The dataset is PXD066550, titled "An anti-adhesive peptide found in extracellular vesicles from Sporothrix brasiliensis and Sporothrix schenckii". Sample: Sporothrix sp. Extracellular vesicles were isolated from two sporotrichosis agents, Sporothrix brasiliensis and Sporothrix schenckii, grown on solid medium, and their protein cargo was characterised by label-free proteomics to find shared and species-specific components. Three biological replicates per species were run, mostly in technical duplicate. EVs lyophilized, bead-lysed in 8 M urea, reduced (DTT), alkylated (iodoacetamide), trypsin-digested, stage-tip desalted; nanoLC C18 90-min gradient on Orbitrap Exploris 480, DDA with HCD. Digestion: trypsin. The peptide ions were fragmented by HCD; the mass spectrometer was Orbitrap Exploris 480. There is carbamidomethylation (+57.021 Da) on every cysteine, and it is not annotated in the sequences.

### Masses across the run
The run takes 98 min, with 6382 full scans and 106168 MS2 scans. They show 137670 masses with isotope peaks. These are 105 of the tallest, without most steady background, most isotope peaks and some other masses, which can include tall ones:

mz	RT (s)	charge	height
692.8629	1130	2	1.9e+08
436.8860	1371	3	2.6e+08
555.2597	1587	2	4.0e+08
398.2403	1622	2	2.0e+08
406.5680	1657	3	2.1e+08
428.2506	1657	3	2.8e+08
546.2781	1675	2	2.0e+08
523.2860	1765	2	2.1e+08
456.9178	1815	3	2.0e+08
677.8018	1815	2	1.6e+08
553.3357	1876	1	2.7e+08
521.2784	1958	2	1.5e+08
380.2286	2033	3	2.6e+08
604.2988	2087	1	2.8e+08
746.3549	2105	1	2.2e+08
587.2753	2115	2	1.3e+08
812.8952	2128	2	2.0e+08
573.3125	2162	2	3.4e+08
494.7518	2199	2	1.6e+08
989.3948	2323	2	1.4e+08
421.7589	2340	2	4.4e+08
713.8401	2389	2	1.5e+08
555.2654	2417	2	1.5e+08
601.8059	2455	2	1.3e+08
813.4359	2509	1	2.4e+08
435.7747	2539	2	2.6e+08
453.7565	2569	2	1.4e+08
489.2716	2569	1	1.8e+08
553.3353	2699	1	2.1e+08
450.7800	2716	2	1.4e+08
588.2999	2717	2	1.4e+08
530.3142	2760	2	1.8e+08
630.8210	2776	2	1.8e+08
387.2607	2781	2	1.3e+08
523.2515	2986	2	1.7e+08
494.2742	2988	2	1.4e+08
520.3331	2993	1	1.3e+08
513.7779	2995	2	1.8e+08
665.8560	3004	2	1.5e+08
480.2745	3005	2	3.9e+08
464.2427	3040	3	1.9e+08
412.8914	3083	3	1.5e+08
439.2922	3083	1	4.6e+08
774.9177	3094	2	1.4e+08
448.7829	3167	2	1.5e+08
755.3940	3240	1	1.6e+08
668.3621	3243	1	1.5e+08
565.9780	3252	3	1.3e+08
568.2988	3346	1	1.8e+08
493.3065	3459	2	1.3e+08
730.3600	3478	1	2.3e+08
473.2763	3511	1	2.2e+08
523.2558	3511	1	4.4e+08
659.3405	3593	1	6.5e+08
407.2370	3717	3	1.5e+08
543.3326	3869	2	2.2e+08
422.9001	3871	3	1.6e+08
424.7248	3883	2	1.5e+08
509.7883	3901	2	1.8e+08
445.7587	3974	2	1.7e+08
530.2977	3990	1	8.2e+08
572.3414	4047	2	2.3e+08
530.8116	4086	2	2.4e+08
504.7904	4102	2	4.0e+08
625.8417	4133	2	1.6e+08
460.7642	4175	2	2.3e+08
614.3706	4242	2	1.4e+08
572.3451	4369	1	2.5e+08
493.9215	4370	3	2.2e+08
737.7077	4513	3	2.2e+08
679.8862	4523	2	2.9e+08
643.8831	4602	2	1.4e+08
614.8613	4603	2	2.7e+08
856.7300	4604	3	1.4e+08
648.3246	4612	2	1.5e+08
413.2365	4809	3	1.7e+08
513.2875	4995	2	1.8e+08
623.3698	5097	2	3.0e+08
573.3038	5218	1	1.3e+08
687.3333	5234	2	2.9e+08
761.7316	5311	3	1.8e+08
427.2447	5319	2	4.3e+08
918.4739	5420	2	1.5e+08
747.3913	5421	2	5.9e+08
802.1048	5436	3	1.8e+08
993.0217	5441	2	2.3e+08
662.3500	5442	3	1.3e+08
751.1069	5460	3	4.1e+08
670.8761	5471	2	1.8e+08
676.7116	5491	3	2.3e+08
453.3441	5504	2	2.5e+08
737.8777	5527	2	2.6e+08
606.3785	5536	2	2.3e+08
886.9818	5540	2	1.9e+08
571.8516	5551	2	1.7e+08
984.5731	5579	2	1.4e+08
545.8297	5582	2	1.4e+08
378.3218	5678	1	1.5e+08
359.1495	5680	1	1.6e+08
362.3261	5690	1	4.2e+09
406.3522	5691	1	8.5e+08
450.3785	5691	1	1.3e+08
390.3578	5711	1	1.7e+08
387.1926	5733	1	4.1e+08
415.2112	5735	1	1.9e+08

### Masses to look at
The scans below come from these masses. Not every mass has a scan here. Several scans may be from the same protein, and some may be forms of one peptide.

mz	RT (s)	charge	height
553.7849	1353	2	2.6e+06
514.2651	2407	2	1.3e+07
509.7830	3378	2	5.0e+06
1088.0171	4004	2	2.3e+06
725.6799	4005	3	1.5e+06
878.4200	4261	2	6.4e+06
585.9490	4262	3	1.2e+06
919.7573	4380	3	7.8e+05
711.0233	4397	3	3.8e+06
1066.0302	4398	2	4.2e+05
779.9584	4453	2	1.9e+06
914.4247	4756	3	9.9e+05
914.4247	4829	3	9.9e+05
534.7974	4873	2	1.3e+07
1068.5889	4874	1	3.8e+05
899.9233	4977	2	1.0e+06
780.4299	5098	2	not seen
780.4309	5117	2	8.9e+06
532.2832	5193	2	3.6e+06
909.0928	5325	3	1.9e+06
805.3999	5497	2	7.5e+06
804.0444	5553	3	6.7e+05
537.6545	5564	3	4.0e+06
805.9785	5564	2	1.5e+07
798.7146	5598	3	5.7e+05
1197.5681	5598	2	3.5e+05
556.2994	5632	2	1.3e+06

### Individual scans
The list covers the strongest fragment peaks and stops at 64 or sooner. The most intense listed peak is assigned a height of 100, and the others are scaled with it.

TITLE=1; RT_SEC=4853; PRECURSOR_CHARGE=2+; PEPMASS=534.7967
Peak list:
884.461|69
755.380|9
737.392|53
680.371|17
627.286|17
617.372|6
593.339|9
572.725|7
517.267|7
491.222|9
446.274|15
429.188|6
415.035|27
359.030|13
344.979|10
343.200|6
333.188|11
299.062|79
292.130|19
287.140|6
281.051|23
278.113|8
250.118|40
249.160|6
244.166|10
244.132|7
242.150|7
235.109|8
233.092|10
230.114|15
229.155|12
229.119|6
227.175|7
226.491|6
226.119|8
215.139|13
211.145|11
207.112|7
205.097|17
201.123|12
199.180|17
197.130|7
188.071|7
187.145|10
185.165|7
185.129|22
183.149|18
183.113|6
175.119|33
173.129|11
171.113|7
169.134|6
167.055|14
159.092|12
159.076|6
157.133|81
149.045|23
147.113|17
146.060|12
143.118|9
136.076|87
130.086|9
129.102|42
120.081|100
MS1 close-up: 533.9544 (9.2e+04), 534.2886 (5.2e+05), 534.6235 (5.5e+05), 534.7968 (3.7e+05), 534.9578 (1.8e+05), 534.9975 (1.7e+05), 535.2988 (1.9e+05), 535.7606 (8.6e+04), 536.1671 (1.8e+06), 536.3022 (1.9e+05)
Top hit: AIFGSFLASR (confidence 99%)
Source protein: NAD-specific glutamate dehydrogenase (GDH2, A0ABP0B150, Sporothrix eucalyptigena)
Ions assigned: imm. F 120.08, a2 157.13, y1 175.12, b2 185.13, int. FGS 292.13, y3 333.19, y4 446.27, y5 593.34, y6 680.37, y7 737.39, y8 884.46

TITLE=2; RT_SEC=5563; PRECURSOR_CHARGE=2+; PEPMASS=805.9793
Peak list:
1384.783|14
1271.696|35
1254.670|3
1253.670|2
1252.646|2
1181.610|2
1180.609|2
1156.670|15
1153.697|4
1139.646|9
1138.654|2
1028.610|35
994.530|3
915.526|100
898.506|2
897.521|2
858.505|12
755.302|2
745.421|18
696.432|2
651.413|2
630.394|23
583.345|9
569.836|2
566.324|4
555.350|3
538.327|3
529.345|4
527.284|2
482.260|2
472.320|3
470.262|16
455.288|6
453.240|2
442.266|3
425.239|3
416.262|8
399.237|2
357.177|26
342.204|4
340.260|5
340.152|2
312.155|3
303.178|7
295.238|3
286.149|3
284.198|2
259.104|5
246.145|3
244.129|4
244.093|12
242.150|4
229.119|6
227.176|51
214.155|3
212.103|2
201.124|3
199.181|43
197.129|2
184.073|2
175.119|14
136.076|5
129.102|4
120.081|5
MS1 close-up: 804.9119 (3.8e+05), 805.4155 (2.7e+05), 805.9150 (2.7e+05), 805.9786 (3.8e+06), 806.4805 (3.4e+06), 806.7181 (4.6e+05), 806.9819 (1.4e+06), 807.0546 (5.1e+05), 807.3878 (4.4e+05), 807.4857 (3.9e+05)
Top hit: LLLN[Deamidated]QIGLDTIIQR (confidence 99%)
Source protein: NAD-specific glutamate dehydrogenase (GDH2, A0ABP0B150, Sporothrix eucalyptigena)
Ions assigned: y1 175.12, a2 199.18, int. LN[Deamidated]-CO 201.12, int. QI-CO 214.16, b2 227.18, int. LN[Deamidated] 229.12, int. QI 242.15, int. N[Deamidated]Q 244.09, int. IGL 284.20, y2-NH3 286.15, y2 303.18, b3 340.26, int. LLN[Deamidated] 342.20, int. LN[Deamidated]Q 357.18, y3-NH3 399.24, y3 416.26, b4 455.29, int. LLN[Deamidated]Q 470.26, y4 529.35, a5 555.35, b5-NH3 566.32, y10-H2O++ 569.84, b5 583.35, y5 630.39, b6 696.43, y6 745.42, y7 858.51, y8-H2O 897.52, y8-NH3 898.51, y8 915.53, y9 1028.61, y10-H2O 1138.65, y10-NH3 1139.65, y10 1156.67, y11-NH3 1254.67, y11 1271.70, y12 1384.78

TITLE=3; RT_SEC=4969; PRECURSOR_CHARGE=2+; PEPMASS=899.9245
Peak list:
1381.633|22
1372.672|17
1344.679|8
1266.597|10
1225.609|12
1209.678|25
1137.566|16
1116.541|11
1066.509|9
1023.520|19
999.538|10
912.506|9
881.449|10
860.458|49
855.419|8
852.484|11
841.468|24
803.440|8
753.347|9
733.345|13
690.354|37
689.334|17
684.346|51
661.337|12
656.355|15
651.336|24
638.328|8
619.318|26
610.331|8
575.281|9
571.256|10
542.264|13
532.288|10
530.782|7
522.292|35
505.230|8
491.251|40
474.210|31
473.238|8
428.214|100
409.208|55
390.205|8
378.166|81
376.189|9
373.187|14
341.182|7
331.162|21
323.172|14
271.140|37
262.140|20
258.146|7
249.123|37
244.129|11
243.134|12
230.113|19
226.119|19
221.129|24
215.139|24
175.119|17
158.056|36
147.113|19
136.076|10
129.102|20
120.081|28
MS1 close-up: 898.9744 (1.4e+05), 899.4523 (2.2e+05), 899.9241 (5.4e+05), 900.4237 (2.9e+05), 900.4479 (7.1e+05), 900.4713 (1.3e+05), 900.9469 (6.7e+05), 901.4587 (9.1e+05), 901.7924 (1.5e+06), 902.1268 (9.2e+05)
Top hit: [Carbamyl]-NLFDENYGLASTQQR (confidence 90%)
Source protein: NAD-specific glutamate dehydrogenase (GDH2, A0ABP0B150, Sporothrix eucalyptigena)
Ions assigned: imm. F 120.08, imm. Y 136.08, b1 158.06, y1 175.12, b2 271.14, int. LFD 376.19, int. LFDE 505.23, y4 532.29, y5 619.32, y6 690.35, y7 803.44, y8 860.46, y9 1023.52, y10 1137.57, y11 1266.60, y12 1381.63

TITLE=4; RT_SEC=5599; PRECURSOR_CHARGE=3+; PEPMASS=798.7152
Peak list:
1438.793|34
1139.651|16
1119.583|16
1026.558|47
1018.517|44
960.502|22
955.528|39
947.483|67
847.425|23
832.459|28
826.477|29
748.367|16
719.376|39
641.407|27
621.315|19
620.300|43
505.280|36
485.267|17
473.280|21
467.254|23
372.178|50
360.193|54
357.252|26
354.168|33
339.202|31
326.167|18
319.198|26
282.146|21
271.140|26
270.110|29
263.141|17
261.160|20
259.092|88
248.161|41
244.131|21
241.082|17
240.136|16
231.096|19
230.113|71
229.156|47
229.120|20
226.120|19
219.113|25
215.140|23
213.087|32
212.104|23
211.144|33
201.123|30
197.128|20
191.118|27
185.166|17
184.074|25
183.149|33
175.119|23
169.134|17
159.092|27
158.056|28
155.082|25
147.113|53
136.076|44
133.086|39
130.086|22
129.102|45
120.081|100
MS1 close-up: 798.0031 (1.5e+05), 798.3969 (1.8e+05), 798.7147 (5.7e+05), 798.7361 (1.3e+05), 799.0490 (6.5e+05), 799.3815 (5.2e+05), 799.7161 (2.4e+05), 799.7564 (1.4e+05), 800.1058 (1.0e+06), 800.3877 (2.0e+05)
Top hit: EEILFMGPDENTADLVDWATK (confidence 99%)
Source protein: NAD-specific glutamate dehydrogenase (GDH2, A0ABP0B150, Sporothrix eucalyptigena)
Ions assigned: imm. F 120.08, y1-H2O 129.10, y1-NH3 130.09, y1 147.11, int. GP 155.08, imm. W 159.09, int. DL-CO 201.12, int. PD 213.09, int. DL 229.12, a2 231.10, b2-H2O 241.08, y2 248.16, b2 259.09, int. LF 261.16, int. GPD 270.11, y3 319.20, b3-H2O 354.17, y6++ 360.19, b3 372.18, b4-H2O 467.25, b4 485.27, y4 505.28, y5 620.30, y6 719.38, y7 832.46, y8 947.48, y9 1018.52, y10 1119.58

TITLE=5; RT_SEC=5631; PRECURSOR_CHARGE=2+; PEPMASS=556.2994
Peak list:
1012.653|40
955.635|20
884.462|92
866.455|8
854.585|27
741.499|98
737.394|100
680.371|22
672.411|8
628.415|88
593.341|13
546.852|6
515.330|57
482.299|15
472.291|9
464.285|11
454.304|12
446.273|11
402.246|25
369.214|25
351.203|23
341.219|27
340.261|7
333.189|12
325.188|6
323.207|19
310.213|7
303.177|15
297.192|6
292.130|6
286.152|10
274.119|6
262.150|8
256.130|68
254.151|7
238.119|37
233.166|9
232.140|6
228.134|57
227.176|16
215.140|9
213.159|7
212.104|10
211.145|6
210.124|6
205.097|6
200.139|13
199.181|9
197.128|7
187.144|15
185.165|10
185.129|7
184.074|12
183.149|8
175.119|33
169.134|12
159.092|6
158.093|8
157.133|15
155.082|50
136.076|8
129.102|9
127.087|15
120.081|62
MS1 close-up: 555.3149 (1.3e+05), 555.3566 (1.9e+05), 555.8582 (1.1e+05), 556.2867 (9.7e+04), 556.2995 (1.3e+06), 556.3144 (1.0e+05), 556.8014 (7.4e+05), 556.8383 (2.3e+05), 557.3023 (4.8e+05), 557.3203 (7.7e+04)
Compared with scan 1, the neutral mass is about 43.01 Da heavier. Shared peaks include that scan's y1, y3, y4, y5, y6, y7 and y8. Shifted by that mass: scan 1's b2 to 228.13.
Top hit: [Carbamyl]-AIFGSFLASR (confidence 75%) or other (confidence 25%)
Source protein: NAD-specific glutamate dehydrogenase (GDH2, A0ABP0B150, Sporothrix eucalyptigena), if the peptide is right
Ions assigned: imm. F 120.08, y1-NH3 158.09, y1 175.12, a2 200.14, b2-H2O 210.12, b2 228.13, y2 262.15, int. FGS-H2O 274.12, int. FGS 292.13, y3 333.19, y4 446.27, y5 593.34, y6 680.37, y7 737.39, y8-H2O 866.46, y8 884.46

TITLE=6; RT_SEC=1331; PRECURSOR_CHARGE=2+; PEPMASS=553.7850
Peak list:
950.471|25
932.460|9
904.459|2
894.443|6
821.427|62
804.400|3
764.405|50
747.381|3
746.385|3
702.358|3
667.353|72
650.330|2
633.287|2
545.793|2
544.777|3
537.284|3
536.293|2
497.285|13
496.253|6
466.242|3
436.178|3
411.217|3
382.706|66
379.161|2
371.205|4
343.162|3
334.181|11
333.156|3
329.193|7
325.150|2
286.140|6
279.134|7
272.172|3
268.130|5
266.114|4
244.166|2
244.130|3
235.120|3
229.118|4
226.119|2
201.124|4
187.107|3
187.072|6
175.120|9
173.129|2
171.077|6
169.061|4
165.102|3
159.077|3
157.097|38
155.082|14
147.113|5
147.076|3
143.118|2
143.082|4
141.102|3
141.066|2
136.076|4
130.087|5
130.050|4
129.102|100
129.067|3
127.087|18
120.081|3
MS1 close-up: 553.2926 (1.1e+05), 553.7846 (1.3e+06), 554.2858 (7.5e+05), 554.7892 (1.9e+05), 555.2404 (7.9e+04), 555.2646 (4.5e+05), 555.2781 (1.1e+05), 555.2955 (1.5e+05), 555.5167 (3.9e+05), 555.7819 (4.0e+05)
Top hit: [Carbamyl]-LEFEAIWR (confidence 85%) or other (confidence 15%)
Source protein: NAD-specific glutamate dehydrogenase (GDH2, A0ABP0B150, Sporothrix eucalyptigena)
Ions assigned: imm. F 120.08, a1 129.10, b1 157.10, y1 175.12, b2-H2O 268.13, b2 286.14, int. AIW 371.21, y6++ 411.22, prec-H2O++ 544.78, b5 633.29, b6 746.39, y6-NH3 804.40, y6 821.43, a7 904.46, b7 932.46, y7 950.47

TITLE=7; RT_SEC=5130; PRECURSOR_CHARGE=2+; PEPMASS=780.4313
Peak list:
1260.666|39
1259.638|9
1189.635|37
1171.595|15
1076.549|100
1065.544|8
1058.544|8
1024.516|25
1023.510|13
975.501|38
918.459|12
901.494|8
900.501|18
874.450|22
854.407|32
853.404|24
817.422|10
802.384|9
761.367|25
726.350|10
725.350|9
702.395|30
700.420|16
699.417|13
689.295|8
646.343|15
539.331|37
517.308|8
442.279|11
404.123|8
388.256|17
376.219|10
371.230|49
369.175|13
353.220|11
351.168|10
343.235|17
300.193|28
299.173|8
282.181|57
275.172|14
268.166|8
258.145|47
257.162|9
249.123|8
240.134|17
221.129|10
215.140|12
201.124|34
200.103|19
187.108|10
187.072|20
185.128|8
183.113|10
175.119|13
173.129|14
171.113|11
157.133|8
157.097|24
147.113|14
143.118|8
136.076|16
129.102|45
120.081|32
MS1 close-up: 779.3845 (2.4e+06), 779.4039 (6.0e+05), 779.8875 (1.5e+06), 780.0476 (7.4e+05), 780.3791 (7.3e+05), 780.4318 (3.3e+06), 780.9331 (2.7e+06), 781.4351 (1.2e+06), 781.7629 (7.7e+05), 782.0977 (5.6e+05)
Top hit: LSVAITTLDEELQK (confidence 99%)
Source protein: NAD-specific glutamate dehydrogenase (GDH2, A0ABP0B150, Sporothrix eucalyptigena)
Ions assigned: y1-H2O 129.10, int. VA-CO 143.12, y1 147.11, int. AI-CO 157.13, int. VA 171.11, a2 173.13, b2-H2O 183.11, int. AI 185.13, int. SV 187.11, b2 201.12, int. IT 215.14, y2-H2O 257.16, y2-NH3 258.15, y2 275.17, b3-H2O 282.18, b3 300.19, a4 343.24, b4-H2O 353.22, b4 371.23, y3 388.26, y5 646.34, y6 761.37, y7 874.45, y8 975.50, y9-H2O 1058.54, y9 1076.55, y10 1189.64, y11 1260.67
Probable second peptide in the scan: EGVTFGIGASFDTQK, 2+, precursor 778.88. Ions: b2 187.07, y3 376.22, y6 725.35, y8 853.40, y10 1023.51

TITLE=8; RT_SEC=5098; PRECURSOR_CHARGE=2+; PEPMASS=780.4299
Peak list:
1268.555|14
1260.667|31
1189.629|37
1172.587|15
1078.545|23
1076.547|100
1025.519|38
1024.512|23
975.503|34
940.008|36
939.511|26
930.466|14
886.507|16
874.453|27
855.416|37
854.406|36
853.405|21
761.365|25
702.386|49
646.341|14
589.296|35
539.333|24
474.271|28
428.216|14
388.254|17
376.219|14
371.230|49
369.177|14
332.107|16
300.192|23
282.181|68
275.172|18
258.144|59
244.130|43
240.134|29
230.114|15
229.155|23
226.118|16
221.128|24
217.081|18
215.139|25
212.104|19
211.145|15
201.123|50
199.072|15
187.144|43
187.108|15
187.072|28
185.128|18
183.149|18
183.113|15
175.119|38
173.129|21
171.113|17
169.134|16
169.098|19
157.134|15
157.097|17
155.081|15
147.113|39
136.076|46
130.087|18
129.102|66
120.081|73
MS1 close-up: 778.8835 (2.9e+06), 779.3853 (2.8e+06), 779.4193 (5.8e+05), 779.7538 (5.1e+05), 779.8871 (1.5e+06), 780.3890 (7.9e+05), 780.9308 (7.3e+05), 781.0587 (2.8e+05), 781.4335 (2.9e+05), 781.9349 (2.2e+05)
Same precursor as scan 7. The peaks in common include scan 7's y3, y5, y6, y7, y8, y9, y10 and y11.
Top hit: LSVAITTLDEELQK (confidence 99%)
Source protein: NAD-specific glutamate dehydrogenase (GDH2, A0ABP0B150, Sporothrix eucalyptigena)
Ions assigned: y1-H2O 129.10, y1-NH3 130.09, y1 147.11, a2 173.13, b2-H2O 183.11, b2 201.12, y2-NH3 258.14, y2 275.17, b3-H2O 282.18, b3 300.19, b4 371.23, y3 388.25, y5 646.34, y6 761.37, y7 874.45, y8 975.50, y9 1076.55, y10 1189.63, y11 1260.67

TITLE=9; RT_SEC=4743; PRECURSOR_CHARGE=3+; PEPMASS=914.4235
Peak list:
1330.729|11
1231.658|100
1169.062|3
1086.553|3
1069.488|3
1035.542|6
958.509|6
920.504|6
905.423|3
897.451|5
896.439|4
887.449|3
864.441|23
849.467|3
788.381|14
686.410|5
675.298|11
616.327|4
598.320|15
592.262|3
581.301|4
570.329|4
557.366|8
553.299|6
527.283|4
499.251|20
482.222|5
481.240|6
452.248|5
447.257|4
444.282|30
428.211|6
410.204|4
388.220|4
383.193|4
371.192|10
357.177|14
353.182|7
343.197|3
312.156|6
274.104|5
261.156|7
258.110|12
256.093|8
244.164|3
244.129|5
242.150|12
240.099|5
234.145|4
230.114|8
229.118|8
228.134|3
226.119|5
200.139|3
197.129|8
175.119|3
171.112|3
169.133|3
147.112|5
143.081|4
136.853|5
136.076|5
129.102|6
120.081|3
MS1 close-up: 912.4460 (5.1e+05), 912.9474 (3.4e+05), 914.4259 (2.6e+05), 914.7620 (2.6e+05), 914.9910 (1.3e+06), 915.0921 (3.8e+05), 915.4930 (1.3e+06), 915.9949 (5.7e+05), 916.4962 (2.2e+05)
Top hit: DTGMTDM[Oxidation]FVPCGGRPESIDLVSVNK (confidence 85%) or DTGM[Oxidation]TDMFVPCGGRPESIDLVSVNK (confidence 5%)
The fragments leave the site open.
Source protein: NAD-specific glutamate dehydrogenase (GDH2, A0ABP0B150, Sporothrix eucalyptigena)
Ions assigned (top candidate): imm. F 120.08, y1-H2O 129.10, y1 147.11, y2-NH3 244.13, b3-H2O 256.09, y2 261.16, b3 274.10, y3-NH3 343.20, y4 447.26, y16++ 864.44, y21++ 1169.06
Probable second peptide in the scan: AAVEQVPVDAYELPLSK, 2+, precursor 914.99. Ions: b2 143.08, y2 234.15, b3 242.15, b4 371.19, y4 444.28, b5 499.25, y5 557.37, b6 598.32, y6 686.41, y7 849.47, y8 920.50, y9 1035.54, y11 1231.66, y12 1330.73

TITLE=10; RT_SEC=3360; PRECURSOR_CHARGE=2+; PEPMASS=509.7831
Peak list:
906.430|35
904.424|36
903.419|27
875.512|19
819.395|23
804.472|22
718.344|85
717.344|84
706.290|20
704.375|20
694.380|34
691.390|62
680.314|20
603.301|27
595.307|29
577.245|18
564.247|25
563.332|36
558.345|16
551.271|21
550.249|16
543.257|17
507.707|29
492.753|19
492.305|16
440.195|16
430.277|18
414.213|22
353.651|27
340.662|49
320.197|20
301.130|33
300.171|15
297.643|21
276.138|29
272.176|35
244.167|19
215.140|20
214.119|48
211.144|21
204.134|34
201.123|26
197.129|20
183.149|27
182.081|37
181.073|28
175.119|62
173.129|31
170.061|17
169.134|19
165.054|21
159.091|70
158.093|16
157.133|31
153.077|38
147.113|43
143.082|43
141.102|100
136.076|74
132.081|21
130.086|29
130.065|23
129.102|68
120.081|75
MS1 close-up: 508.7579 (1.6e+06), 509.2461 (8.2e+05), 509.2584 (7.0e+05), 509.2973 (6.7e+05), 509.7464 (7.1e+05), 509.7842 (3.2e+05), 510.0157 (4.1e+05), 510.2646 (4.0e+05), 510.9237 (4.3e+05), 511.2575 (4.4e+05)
Top hit: NPIVDLYGK (confidence 90%)
Source protein: NAD-specific glutamate dehydrogenase (GDH2, A0ABP0B150, Sporothrix eucalyptigena)
Ions assigned: y1-H2O 129.10, y1-NH3 130.09, imm. Y 136.08, y1 147.11, y2 204.13, y5 595.31, y6 694.38
Probable second peptide in the scan: AAAIQAGFLR, 2+, precursor 509.30. Ions: b2 143.08, y1 175.12, b3 214.12, y5 563.33, y6 691.39, y7 804.47, y8 875.51

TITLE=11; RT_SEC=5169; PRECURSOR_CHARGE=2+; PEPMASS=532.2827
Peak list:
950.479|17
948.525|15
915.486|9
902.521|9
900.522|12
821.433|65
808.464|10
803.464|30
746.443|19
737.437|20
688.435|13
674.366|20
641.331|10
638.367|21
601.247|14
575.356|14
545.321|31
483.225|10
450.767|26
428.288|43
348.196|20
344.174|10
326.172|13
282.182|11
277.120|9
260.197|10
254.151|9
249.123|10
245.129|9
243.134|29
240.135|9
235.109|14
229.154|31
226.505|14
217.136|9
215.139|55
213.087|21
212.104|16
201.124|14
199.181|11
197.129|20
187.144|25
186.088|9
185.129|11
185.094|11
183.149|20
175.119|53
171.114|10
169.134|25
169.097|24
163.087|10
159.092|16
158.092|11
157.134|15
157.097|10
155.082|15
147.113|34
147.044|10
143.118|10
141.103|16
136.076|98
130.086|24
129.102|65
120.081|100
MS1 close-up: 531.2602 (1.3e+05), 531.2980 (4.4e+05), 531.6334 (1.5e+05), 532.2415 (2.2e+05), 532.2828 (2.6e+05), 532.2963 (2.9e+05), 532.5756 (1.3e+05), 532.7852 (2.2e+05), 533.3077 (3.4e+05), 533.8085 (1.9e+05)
Compared with scan 6, the neutral mass is about 43.00 Da lighter. The peaks in common include that scan's y1, y6 and y7. Moved by the same mass: scan 6's b2 to 243.13.
Top hit: LEFEAIWR (confidence 99%)
Source protein: NAD-specific glutamate dehydrogenase (GDH2, A0ABP0B150, Sporothrix eucalyptigena)
Ions assigned: imm. F 120.08, y1-NH3 158.09, imm. W 159.09, y1 175.12, a2 215.14, b2 243.13, y2-NH3 344.17, y4 545.32, y5 674.37, y6 821.43, y7 950.48
Probable second peptide in the scan: YPDLFPALK, 2+, precursor 532.30. Ions: y1 147.11, y2 260.20, y4 428.29, y5 575.36, y7 803.46, y8 900.52

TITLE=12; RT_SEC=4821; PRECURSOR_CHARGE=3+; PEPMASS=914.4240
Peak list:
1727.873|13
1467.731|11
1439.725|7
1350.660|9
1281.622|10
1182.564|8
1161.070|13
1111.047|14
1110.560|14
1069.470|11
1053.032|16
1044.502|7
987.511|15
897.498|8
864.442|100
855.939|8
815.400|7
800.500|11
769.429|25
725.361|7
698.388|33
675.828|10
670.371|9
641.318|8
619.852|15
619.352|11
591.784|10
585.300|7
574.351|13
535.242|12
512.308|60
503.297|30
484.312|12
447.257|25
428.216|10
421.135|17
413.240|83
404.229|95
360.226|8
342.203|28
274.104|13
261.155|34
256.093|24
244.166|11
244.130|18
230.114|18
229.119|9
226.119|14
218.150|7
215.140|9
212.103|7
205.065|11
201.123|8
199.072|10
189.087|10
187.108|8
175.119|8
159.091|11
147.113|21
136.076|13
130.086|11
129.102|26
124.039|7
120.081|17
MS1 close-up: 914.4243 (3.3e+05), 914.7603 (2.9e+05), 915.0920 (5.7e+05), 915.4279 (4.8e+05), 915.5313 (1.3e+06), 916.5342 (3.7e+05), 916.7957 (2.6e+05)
The same precursor as scan 9. A modification may sit on another residue here, which would move the fragments between the two sites. Shared peaks include scan 9's b3, y1, y2, y4 and y16++.
Top hit: DTGM[Oxidation]TDMFVPCGGRPESIDLVSVNK (confidence 90%)
Source protein: NAD-specific glutamate dehydrogenase (GDH2, A0ABP0B150, Sporothrix eucalyptigena)
Ions assigned: imm. F 120.08, y1-H2O 129.10, y1-NH3 130.09, y1 147.11, a2 189.09, b2-H2O 199.07, y2-NH3 244.13, b3-H2O 256.09, y2 261.16, b3 274.10, int. IDL 342.20, y3 360.23, b4 421.14, y4 447.26, y12-NH3++ 670.37, y13-H2O++ 698.39, y16++ 864.44, y18++ 987.51, y19++ 1053.03, y21++ 1161.07, y16 1727.87

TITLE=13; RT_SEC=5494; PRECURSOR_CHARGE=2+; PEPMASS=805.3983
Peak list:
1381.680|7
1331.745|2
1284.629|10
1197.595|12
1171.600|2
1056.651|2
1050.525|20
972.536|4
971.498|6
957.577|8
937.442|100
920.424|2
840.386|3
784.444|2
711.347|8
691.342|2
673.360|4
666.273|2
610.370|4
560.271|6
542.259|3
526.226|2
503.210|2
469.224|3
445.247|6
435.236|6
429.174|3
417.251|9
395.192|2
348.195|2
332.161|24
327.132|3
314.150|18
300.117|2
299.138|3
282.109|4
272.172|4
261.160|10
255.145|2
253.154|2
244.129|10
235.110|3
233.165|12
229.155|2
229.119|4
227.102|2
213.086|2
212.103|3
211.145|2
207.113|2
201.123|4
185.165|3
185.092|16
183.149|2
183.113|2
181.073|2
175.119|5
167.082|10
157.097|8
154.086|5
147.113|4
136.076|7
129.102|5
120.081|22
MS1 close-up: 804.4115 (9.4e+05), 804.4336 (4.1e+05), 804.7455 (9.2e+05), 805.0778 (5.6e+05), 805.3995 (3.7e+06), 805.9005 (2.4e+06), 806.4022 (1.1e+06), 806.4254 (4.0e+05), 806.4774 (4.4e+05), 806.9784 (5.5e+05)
Top hit: LDPSFLPEFEYPR (confidence 99%)
Source protein: NAD-specific glutamate dehydrogenase (GDH2, A0ABP0B150, Sporothrix eucalyptigena) (or a close relative)
Ions assigned: imm. F 120.08, imm. Y 136.08, int. PS-CO 157.10, int. PS-H2O 167.08, y1 175.12, int. LP-CO 183.15, int. PS 185.09, a2 201.12, int. SF-CO 207.11, int. LP 211.15, int. DP 213.09, int. PE 227.10, b2 229.12, int. FL-CO 233.17, int. SF 235.11, y2-NH3 255.15, int. FL 261.16, y2 272.17, int. DPS-H2O 282.11, int. DPS 300.12, int. PSF-H2O 314.15, int. PSF 332.16, int. SFL 348.20, b4-H2O 395.19, y3 435.24, int. PSFL 445.25, y7++ 469.22, b5-H2O 542.26, b5 560.27, int. PEFEY 666.27, b6 673.36, y11++ 691.34, y5 711.35, y6 840.39, y7-NH3 920.42, y7 937.44, y8 1050.53, y9 1197.60, y10 1284.63, y11 1381.68

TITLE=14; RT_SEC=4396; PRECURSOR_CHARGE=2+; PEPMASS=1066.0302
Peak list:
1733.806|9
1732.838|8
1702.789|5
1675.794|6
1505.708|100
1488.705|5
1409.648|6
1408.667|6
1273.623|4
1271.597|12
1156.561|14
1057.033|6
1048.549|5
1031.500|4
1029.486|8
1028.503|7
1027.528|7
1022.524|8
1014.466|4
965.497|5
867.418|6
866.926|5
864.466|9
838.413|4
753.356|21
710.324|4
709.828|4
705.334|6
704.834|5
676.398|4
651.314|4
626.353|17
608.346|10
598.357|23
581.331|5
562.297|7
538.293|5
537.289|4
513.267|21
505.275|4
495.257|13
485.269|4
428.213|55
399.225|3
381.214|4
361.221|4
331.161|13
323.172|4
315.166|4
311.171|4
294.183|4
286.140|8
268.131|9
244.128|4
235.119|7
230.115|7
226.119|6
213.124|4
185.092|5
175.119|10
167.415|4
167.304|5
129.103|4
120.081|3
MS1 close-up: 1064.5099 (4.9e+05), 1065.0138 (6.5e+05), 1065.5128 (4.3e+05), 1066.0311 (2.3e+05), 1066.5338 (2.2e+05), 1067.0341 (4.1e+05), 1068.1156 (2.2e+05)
Top hit: SPTLGGIPHDEYGMTTLSVR (confidence 99%)
Source protein: NAD-specific glutamate dehydrogenase (GDH2, A0ABP0B150, Sporothrix eucalyptigena)
Ions assigned: y1 175.12, b2 185.09, int. PH 235.12, b3-H2O 268.13, b3 286.14, y3 361.22, b4-H2O 381.21, b4 399.23, a6 485.27, b6-H2O 495.26, b6 513.27, a7 598.36, b7-H2O 608.35, b7 626.35, y6 676.40, y12++ 704.83, y12++ iso1 705.33, y13++ 753.36, y15++ 838.41, y8 864.47, y16++ 866.93, y19++ 1022.52, y9 1027.53, prec-H2O++ 1057.03, y10 1156.56, y11 1271.60, y12 1408.67, y13-NH3 1488.71, y13 1505.71, y15 1675.79, y16 1732.84

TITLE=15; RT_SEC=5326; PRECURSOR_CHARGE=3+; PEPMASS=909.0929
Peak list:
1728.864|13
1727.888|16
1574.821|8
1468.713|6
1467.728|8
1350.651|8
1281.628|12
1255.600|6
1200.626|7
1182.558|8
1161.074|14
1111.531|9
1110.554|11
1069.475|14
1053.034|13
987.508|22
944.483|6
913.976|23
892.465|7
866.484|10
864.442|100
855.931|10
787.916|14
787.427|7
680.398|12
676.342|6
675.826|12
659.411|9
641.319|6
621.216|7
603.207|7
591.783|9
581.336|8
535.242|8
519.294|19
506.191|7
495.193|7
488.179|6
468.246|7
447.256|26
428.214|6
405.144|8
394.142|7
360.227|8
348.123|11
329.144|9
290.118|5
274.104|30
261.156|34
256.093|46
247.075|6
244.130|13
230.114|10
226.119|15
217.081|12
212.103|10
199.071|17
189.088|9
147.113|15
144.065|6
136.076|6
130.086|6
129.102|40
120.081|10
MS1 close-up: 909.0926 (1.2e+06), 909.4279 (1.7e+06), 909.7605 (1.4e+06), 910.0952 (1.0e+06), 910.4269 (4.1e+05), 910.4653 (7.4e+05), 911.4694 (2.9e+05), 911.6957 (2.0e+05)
Relative to scan 9, this peptide measures about 15.99 Da lighter. Shared peaks include scan 9's b3, y1, y2, y4 and y16++. Shifted by that mass, divided by the ion's charge: that scan's y21++ to 1161.07.
Top hit: DTGMTDMFVPCGGRPESIDLVSVNK (confidence 99%)
Source protein: NAD-specific glutamate dehydrogenase (GDH2, A0ABP0B150, Sporothrix eucalyptigena)
Ions assigned: imm. F 120.08, y1-H2O 129.10, y1-NH3 130.09, y1 147.11, a2 189.09, b2-H2O 199.07, b2 217.08, y2-NH3 244.13, int. DM 247.08, b3-H2O 256.09, y2 261.16, b3 274.10, int. TGM 290.12, int. MTD 348.12, y3 360.23, int. DMF 394.14, b4 405.14, y4 447.26, b5-H2O 488.18, int. TDMF 495.19, b5 506.19, b6-H2O 603.21, b6 621.22, y6 659.41, y16-NH3++ 855.93, y16++ 864.44, y17++ 913.98, y18++ 987.51, y19++ 1053.03, y20++ 1110.55, y21++ 1161.07, y16 1727.89

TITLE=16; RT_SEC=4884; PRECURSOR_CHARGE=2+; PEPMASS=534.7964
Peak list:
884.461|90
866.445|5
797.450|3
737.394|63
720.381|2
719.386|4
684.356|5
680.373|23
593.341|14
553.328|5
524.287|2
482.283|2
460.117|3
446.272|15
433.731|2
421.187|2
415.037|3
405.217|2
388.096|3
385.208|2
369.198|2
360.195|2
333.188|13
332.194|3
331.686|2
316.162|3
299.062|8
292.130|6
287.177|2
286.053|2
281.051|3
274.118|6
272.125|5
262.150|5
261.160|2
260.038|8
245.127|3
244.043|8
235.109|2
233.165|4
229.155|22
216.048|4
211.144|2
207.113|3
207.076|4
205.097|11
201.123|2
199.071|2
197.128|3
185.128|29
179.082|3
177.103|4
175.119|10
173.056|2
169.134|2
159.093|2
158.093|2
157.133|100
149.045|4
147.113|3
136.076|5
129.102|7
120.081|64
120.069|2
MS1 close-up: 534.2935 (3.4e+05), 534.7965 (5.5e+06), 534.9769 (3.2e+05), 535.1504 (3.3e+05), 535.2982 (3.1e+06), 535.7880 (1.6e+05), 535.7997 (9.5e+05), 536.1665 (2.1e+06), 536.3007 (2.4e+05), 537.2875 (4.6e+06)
The same precursor as scan 1. The peaks in common include that scan's b2, y1, y3, y4, y5, y6, y7 and y8.
Top hit: AIFGSFLASR (confidence 99%)
Source protein: NAD-specific glutamate dehydrogenase (GDH2, A0ABP0B150, Sporothrix eucalyptigena)
Ions assigned: imm. F 120.08, a2 157.13, y1-NH3 158.09, y1 175.12, int. FG-CO 177.10, b2 185.13, int. FG 205.10, int. SF-CO 207.11, int. IF-CO 233.17, int. SF 235.11, y2-NH3 245.13, int. IF 261.16, y2 262.15, int. FGS-H2O 274.12, int. FGS 292.13, y3-NH3 316.16, y6-H2O++ 331.69, b3 332.19, y3 333.19, y7-H2O++ 360.20, y7++ 369.20, y8-H2O++ 433.73, y4 446.27, y5 593.34, y6 680.37, y7-H2O 719.39, y7 737.39, y8-H2O 866.45, y8 884.46

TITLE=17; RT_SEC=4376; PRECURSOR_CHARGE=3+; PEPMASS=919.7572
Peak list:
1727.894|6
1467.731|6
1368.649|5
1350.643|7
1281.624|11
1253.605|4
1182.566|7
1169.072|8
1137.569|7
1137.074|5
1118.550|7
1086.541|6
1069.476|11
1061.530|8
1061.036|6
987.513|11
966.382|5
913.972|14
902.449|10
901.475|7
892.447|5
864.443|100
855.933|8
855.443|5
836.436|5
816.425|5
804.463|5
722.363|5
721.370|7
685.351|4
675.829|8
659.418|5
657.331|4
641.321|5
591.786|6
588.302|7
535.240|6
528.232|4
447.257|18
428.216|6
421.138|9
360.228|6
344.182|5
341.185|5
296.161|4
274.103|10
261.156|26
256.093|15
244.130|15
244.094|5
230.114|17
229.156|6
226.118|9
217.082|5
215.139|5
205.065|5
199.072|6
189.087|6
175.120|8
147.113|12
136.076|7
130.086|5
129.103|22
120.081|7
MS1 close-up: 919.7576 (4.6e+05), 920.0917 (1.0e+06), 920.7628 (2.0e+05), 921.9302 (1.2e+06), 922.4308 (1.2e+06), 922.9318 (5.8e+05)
Compared with scan 12, the neutral mass is about 16.00 Da heavier. Recurring here: that scan's b4, y1, y2, y3, y4, y16, y16++ and y18++. Shifted by that mass, divided by the ion's charge: scan 12's y19++ to 1061.04, y21++ to 1169.07.
Top hit: DTGM[Oxidation]TDM[Oxidation]FVPCGGRPESIDLVSVNK (confidence 99%)
Source protein: NAD-specific glutamate dehydrogenase (GDH2, A0ABP0B150, Sporothrix eucalyptigena)
Ions assigned: imm. F 120.08, y1-H2O 129.10, y1-NH3 130.09, y1 147.11, a2 189.09, b2-H2O 199.07, int. GM[Oxidation] 205.07, b2 217.08, y2-NH3 244.13, b3-H2O 256.09, y2 261.16, b3 274.10, y3 360.23, b4 421.14, y4 447.26, int. PCGGR 528.23, y6 659.42, y16-H2O++ 855.44, y16-NH3++ 855.93, y16++ 864.44, y17++ 913.97, y18++ 987.51, y19++ 1061.04, y19++ iso1 1061.53, y20-CH4SO++ 1086.54, y20++ 1118.55, y21-CH4SO++ 1137.07, y21-CH4SO++ iso1 1137.57, y21++ 1169.07, y16 1727.89

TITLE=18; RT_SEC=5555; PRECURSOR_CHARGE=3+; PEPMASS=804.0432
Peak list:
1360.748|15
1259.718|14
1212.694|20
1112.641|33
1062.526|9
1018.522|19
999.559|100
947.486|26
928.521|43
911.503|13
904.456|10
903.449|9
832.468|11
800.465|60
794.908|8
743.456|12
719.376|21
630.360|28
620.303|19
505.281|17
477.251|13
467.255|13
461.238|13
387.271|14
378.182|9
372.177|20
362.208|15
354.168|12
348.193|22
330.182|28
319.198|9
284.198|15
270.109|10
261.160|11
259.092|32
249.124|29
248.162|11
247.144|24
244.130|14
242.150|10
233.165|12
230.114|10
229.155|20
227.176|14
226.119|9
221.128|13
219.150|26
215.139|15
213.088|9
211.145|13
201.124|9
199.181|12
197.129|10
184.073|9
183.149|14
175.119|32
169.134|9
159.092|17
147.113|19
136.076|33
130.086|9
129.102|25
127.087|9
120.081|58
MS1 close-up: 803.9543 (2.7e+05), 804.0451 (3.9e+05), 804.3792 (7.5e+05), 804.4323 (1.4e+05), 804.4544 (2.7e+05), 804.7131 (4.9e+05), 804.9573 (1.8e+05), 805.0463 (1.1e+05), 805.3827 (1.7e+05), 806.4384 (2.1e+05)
Relative to scan 4, the neutral mass is about 15.98 Da heavier. The peaks in common include scan 4's y2, y3, y4, y5, y6, y7, y8 and y9.
Top hit: EEILFM[Oxidation]GPDENTADLVDWATK (confidence 99%)
Source protein: NAD-specific glutamate dehydrogenase (GDH2, A0ABP0B150, Sporothrix eucalyptigena)
Ions assigned: imm. F 120.08, y1-H2O 129.10, y1-NH3 130.09, y1 147.11, imm. W 159.09, y2 248.16, b2 259.09, int. GPD 270.11, y3 319.20, b3-H2O 354.17, b3 372.18, b4-H2O 467.26, y4 505.28, y5 620.30, y6 719.38, y7 832.47, y8 947.49, y9 1018.52

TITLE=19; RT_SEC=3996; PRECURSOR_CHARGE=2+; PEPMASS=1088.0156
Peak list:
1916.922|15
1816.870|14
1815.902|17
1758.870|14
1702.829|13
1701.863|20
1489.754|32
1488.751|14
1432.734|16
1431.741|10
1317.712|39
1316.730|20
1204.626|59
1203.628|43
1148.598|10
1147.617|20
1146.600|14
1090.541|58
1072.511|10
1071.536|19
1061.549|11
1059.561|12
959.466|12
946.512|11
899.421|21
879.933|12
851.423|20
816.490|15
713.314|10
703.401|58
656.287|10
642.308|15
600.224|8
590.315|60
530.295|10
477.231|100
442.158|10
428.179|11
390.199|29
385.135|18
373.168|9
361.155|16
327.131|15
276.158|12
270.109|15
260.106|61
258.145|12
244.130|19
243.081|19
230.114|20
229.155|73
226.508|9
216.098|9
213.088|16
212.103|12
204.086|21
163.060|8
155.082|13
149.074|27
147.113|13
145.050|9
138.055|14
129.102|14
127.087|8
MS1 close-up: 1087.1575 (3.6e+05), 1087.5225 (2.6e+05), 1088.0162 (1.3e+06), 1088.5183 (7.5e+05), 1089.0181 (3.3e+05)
Top hit: MQTGGPDGDLGSNEILLSNEK (confidence 99%)
Source protein: NAD-specific glutamate dehydrogenase (GDH2, A0ABP0B150, Sporothrix eucalyptigena)
Ions assigned: y1-H2O 129.10, y1 147.11, int. GGP 212.10, int. TGG 216.10, b2-NH3 243.08, y2-H2O 258.15, b2 260.11, int. GPD 270.11, y2 276.16, int. GGPD 327.13, b3 361.16, y3-NH3 373.17, int. PDGD 385.14, y3 390.20, y4 477.23, y5 590.32, y6 703.40, y7 816.49, y18-NH3++ 899.42, y9 1059.56, y10 1146.60, y11 1203.63, y11 iso1 1204.63, y12 1316.73, y13 1431.74, y13 iso1 1432.73, y14 1488.75

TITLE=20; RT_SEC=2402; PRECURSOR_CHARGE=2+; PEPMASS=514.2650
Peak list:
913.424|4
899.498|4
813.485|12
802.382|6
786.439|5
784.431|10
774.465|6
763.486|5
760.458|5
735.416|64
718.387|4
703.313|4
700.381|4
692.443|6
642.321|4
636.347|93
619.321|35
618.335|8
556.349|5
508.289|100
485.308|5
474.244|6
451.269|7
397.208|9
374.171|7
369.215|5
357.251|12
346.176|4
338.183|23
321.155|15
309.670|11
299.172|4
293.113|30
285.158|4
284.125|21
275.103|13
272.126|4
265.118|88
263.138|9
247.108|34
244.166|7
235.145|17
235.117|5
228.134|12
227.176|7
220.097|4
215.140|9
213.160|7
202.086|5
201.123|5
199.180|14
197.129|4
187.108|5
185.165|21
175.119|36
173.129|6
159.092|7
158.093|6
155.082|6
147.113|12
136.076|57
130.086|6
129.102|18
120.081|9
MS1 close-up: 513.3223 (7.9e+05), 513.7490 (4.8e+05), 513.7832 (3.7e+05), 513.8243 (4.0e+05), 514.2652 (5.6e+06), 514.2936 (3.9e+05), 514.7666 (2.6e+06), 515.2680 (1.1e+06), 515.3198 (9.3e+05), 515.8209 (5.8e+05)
Top hit: EYVQGIYR (confidence 99%)
Source protein: NAD-specific glutamate dehydrogenase (GDH2, A0ABP0B150, Sporothrix eucalyptigena)
Ions assigned: imm. Y 136.08, y1-NH3 158.09, y1 175.12, int. VQ 228.13, int. YV-CO 235.15, int. YV 263.14, a2 265.12, b2-H2O 275.10, int. VQG 285.16, b2 293.11, int. QGI 299.17, y2-NH3 321.16, y2 338.18, b3-H2O 374.17, y3 451.27, y4 508.29, y5-NH3 619.32, y5 636.35, y6-NH3 718.39, y6 735.42
Probable second peptide in the scan: VDGATVQIPK, 2+, precursor 514.29. Ions: y1 147.11, y2 244.17, b3 272.13, y3 357.25, y4 485.31, y8 813.49

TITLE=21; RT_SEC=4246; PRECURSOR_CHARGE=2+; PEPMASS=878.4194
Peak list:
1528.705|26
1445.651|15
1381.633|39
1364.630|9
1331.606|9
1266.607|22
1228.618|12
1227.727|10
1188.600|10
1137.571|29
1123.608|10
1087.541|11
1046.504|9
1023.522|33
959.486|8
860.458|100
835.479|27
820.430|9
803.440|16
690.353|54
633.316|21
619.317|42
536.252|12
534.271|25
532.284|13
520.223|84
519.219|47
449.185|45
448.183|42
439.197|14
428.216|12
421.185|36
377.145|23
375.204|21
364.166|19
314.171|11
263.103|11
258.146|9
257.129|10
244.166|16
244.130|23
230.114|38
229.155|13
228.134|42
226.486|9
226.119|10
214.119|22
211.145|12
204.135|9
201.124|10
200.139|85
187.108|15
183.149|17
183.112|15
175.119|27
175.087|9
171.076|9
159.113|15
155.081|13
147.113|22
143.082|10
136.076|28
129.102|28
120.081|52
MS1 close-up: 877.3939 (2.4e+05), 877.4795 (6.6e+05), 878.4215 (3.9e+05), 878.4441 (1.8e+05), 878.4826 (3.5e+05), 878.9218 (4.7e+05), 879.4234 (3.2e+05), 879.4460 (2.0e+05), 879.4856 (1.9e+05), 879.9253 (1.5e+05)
Relative to scan 3, the neutral mass is about 43.01 Da lighter. The peaks in common include that scan's y5, y6, y7, y8, y9, y10, y11 and y12. Moved by the same mass: scan 3's b2 to 228.13.
Top hit: NLFDENYGLASTQQR (confidence 99%)
Source protein: NAD-specific glutamate dehydrogenase (GDH2, A0ABP0B150, Sporothrix eucalyptigena)
Ions assigned: imm. F 120.08, imm. Y 136.08, y1 175.12, a2 200.14, b2 228.13, int. TQ 230.11, int. FD 263.10, b3 375.20, y4 532.28, y5 619.32, y6 690.35, y7 803.44, y8 860.46, y9 1023.52, y10 1137.57, y11 1266.61, y12 1381.63, y13 1528.71

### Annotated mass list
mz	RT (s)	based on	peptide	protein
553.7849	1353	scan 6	[Carbamyl]-LEFEAIWR	GDH2
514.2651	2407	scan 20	EYVQGIYR	GDH2
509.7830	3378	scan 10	NPIVDLYGK	GDH2
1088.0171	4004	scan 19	MQTGGPDGDLGSNEILLSNEK	GDH2
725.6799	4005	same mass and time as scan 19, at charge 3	MQTGGPDGDLGSNEILLSNEK	GDH2
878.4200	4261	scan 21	NLFDENYGLASTQQR	GDH2
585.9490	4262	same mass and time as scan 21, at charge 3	NLFDENYGLASTQQR	GDH2
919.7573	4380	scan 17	DTGM[Oxidation]TDM[Oxidation]FVPCGGRPESIDLVSVNK	GDH2
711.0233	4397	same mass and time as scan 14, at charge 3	SPTLGGIPHDEYGMTTLSVR	GDH2
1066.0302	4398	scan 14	SPTLGGIPHDEYGMTTLSVR	GDH2
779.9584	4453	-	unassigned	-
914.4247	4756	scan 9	DTGMTDM[Oxidation]FVPCGGRPESIDLVSVNK (site uncertain)	GDH2
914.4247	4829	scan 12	DTGM[Oxidation]TDMFVPCGGRPESIDLVSVNK	GDH2
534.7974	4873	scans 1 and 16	AIFGSFLASR	GDH2
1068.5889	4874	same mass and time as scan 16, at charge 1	AIFGSFLASR	GDH2
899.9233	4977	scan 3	[Carbamyl]-NLFDENYGLASTQQR	GDH2
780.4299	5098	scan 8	LSVAITTLDEELQK	GDH2
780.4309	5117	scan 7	LSVAITTLDEELQK	GDH2
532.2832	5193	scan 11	LEFEAIWR	GDH2
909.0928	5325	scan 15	DTGMTDMFVPCGGRPESIDLVSVNK	GDH2
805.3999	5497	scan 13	LDPSFLPEFEYPR	GDH2 (or a close relative)
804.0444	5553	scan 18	EEILFM[Oxidation]GPDENTADLVDWATK	GDH2
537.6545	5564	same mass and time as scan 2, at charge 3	LLLN[Deamidated]QIGLDTIIQR	GDH2
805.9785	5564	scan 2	LLLN[Deamidated]QIGLDTIIQR	GDH2
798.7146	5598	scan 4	EEILFMGPDENTADLVDWATK	GDH2
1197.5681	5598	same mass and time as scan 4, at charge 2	EEILFMGPDENTADLVDWATK	GDH2
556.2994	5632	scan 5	[Carbamyl]-AIFGSFLASR (uncertain)	GDH2, if the peptide is right

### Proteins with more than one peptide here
- Scans 1, 2, 3, 4, 6, 7, 8, 9, 10, 11, 12, 13, 14, 15, 16, 17, 18, 19, 20 and 21: 12 peptides of NAD-specific glutamate dehydrogenase (GDH2, A0ABP0B150, Sporothrix eucalyptigena). These scans cover residues 479-491, 536-550, 599-628, 646-673, 685-705, 781-805, 902-909, 925-938, 959-972 and 980-989 of its 1006 residues. 1 of the peptides could also come from a close relative. Scan 5 may belong here too.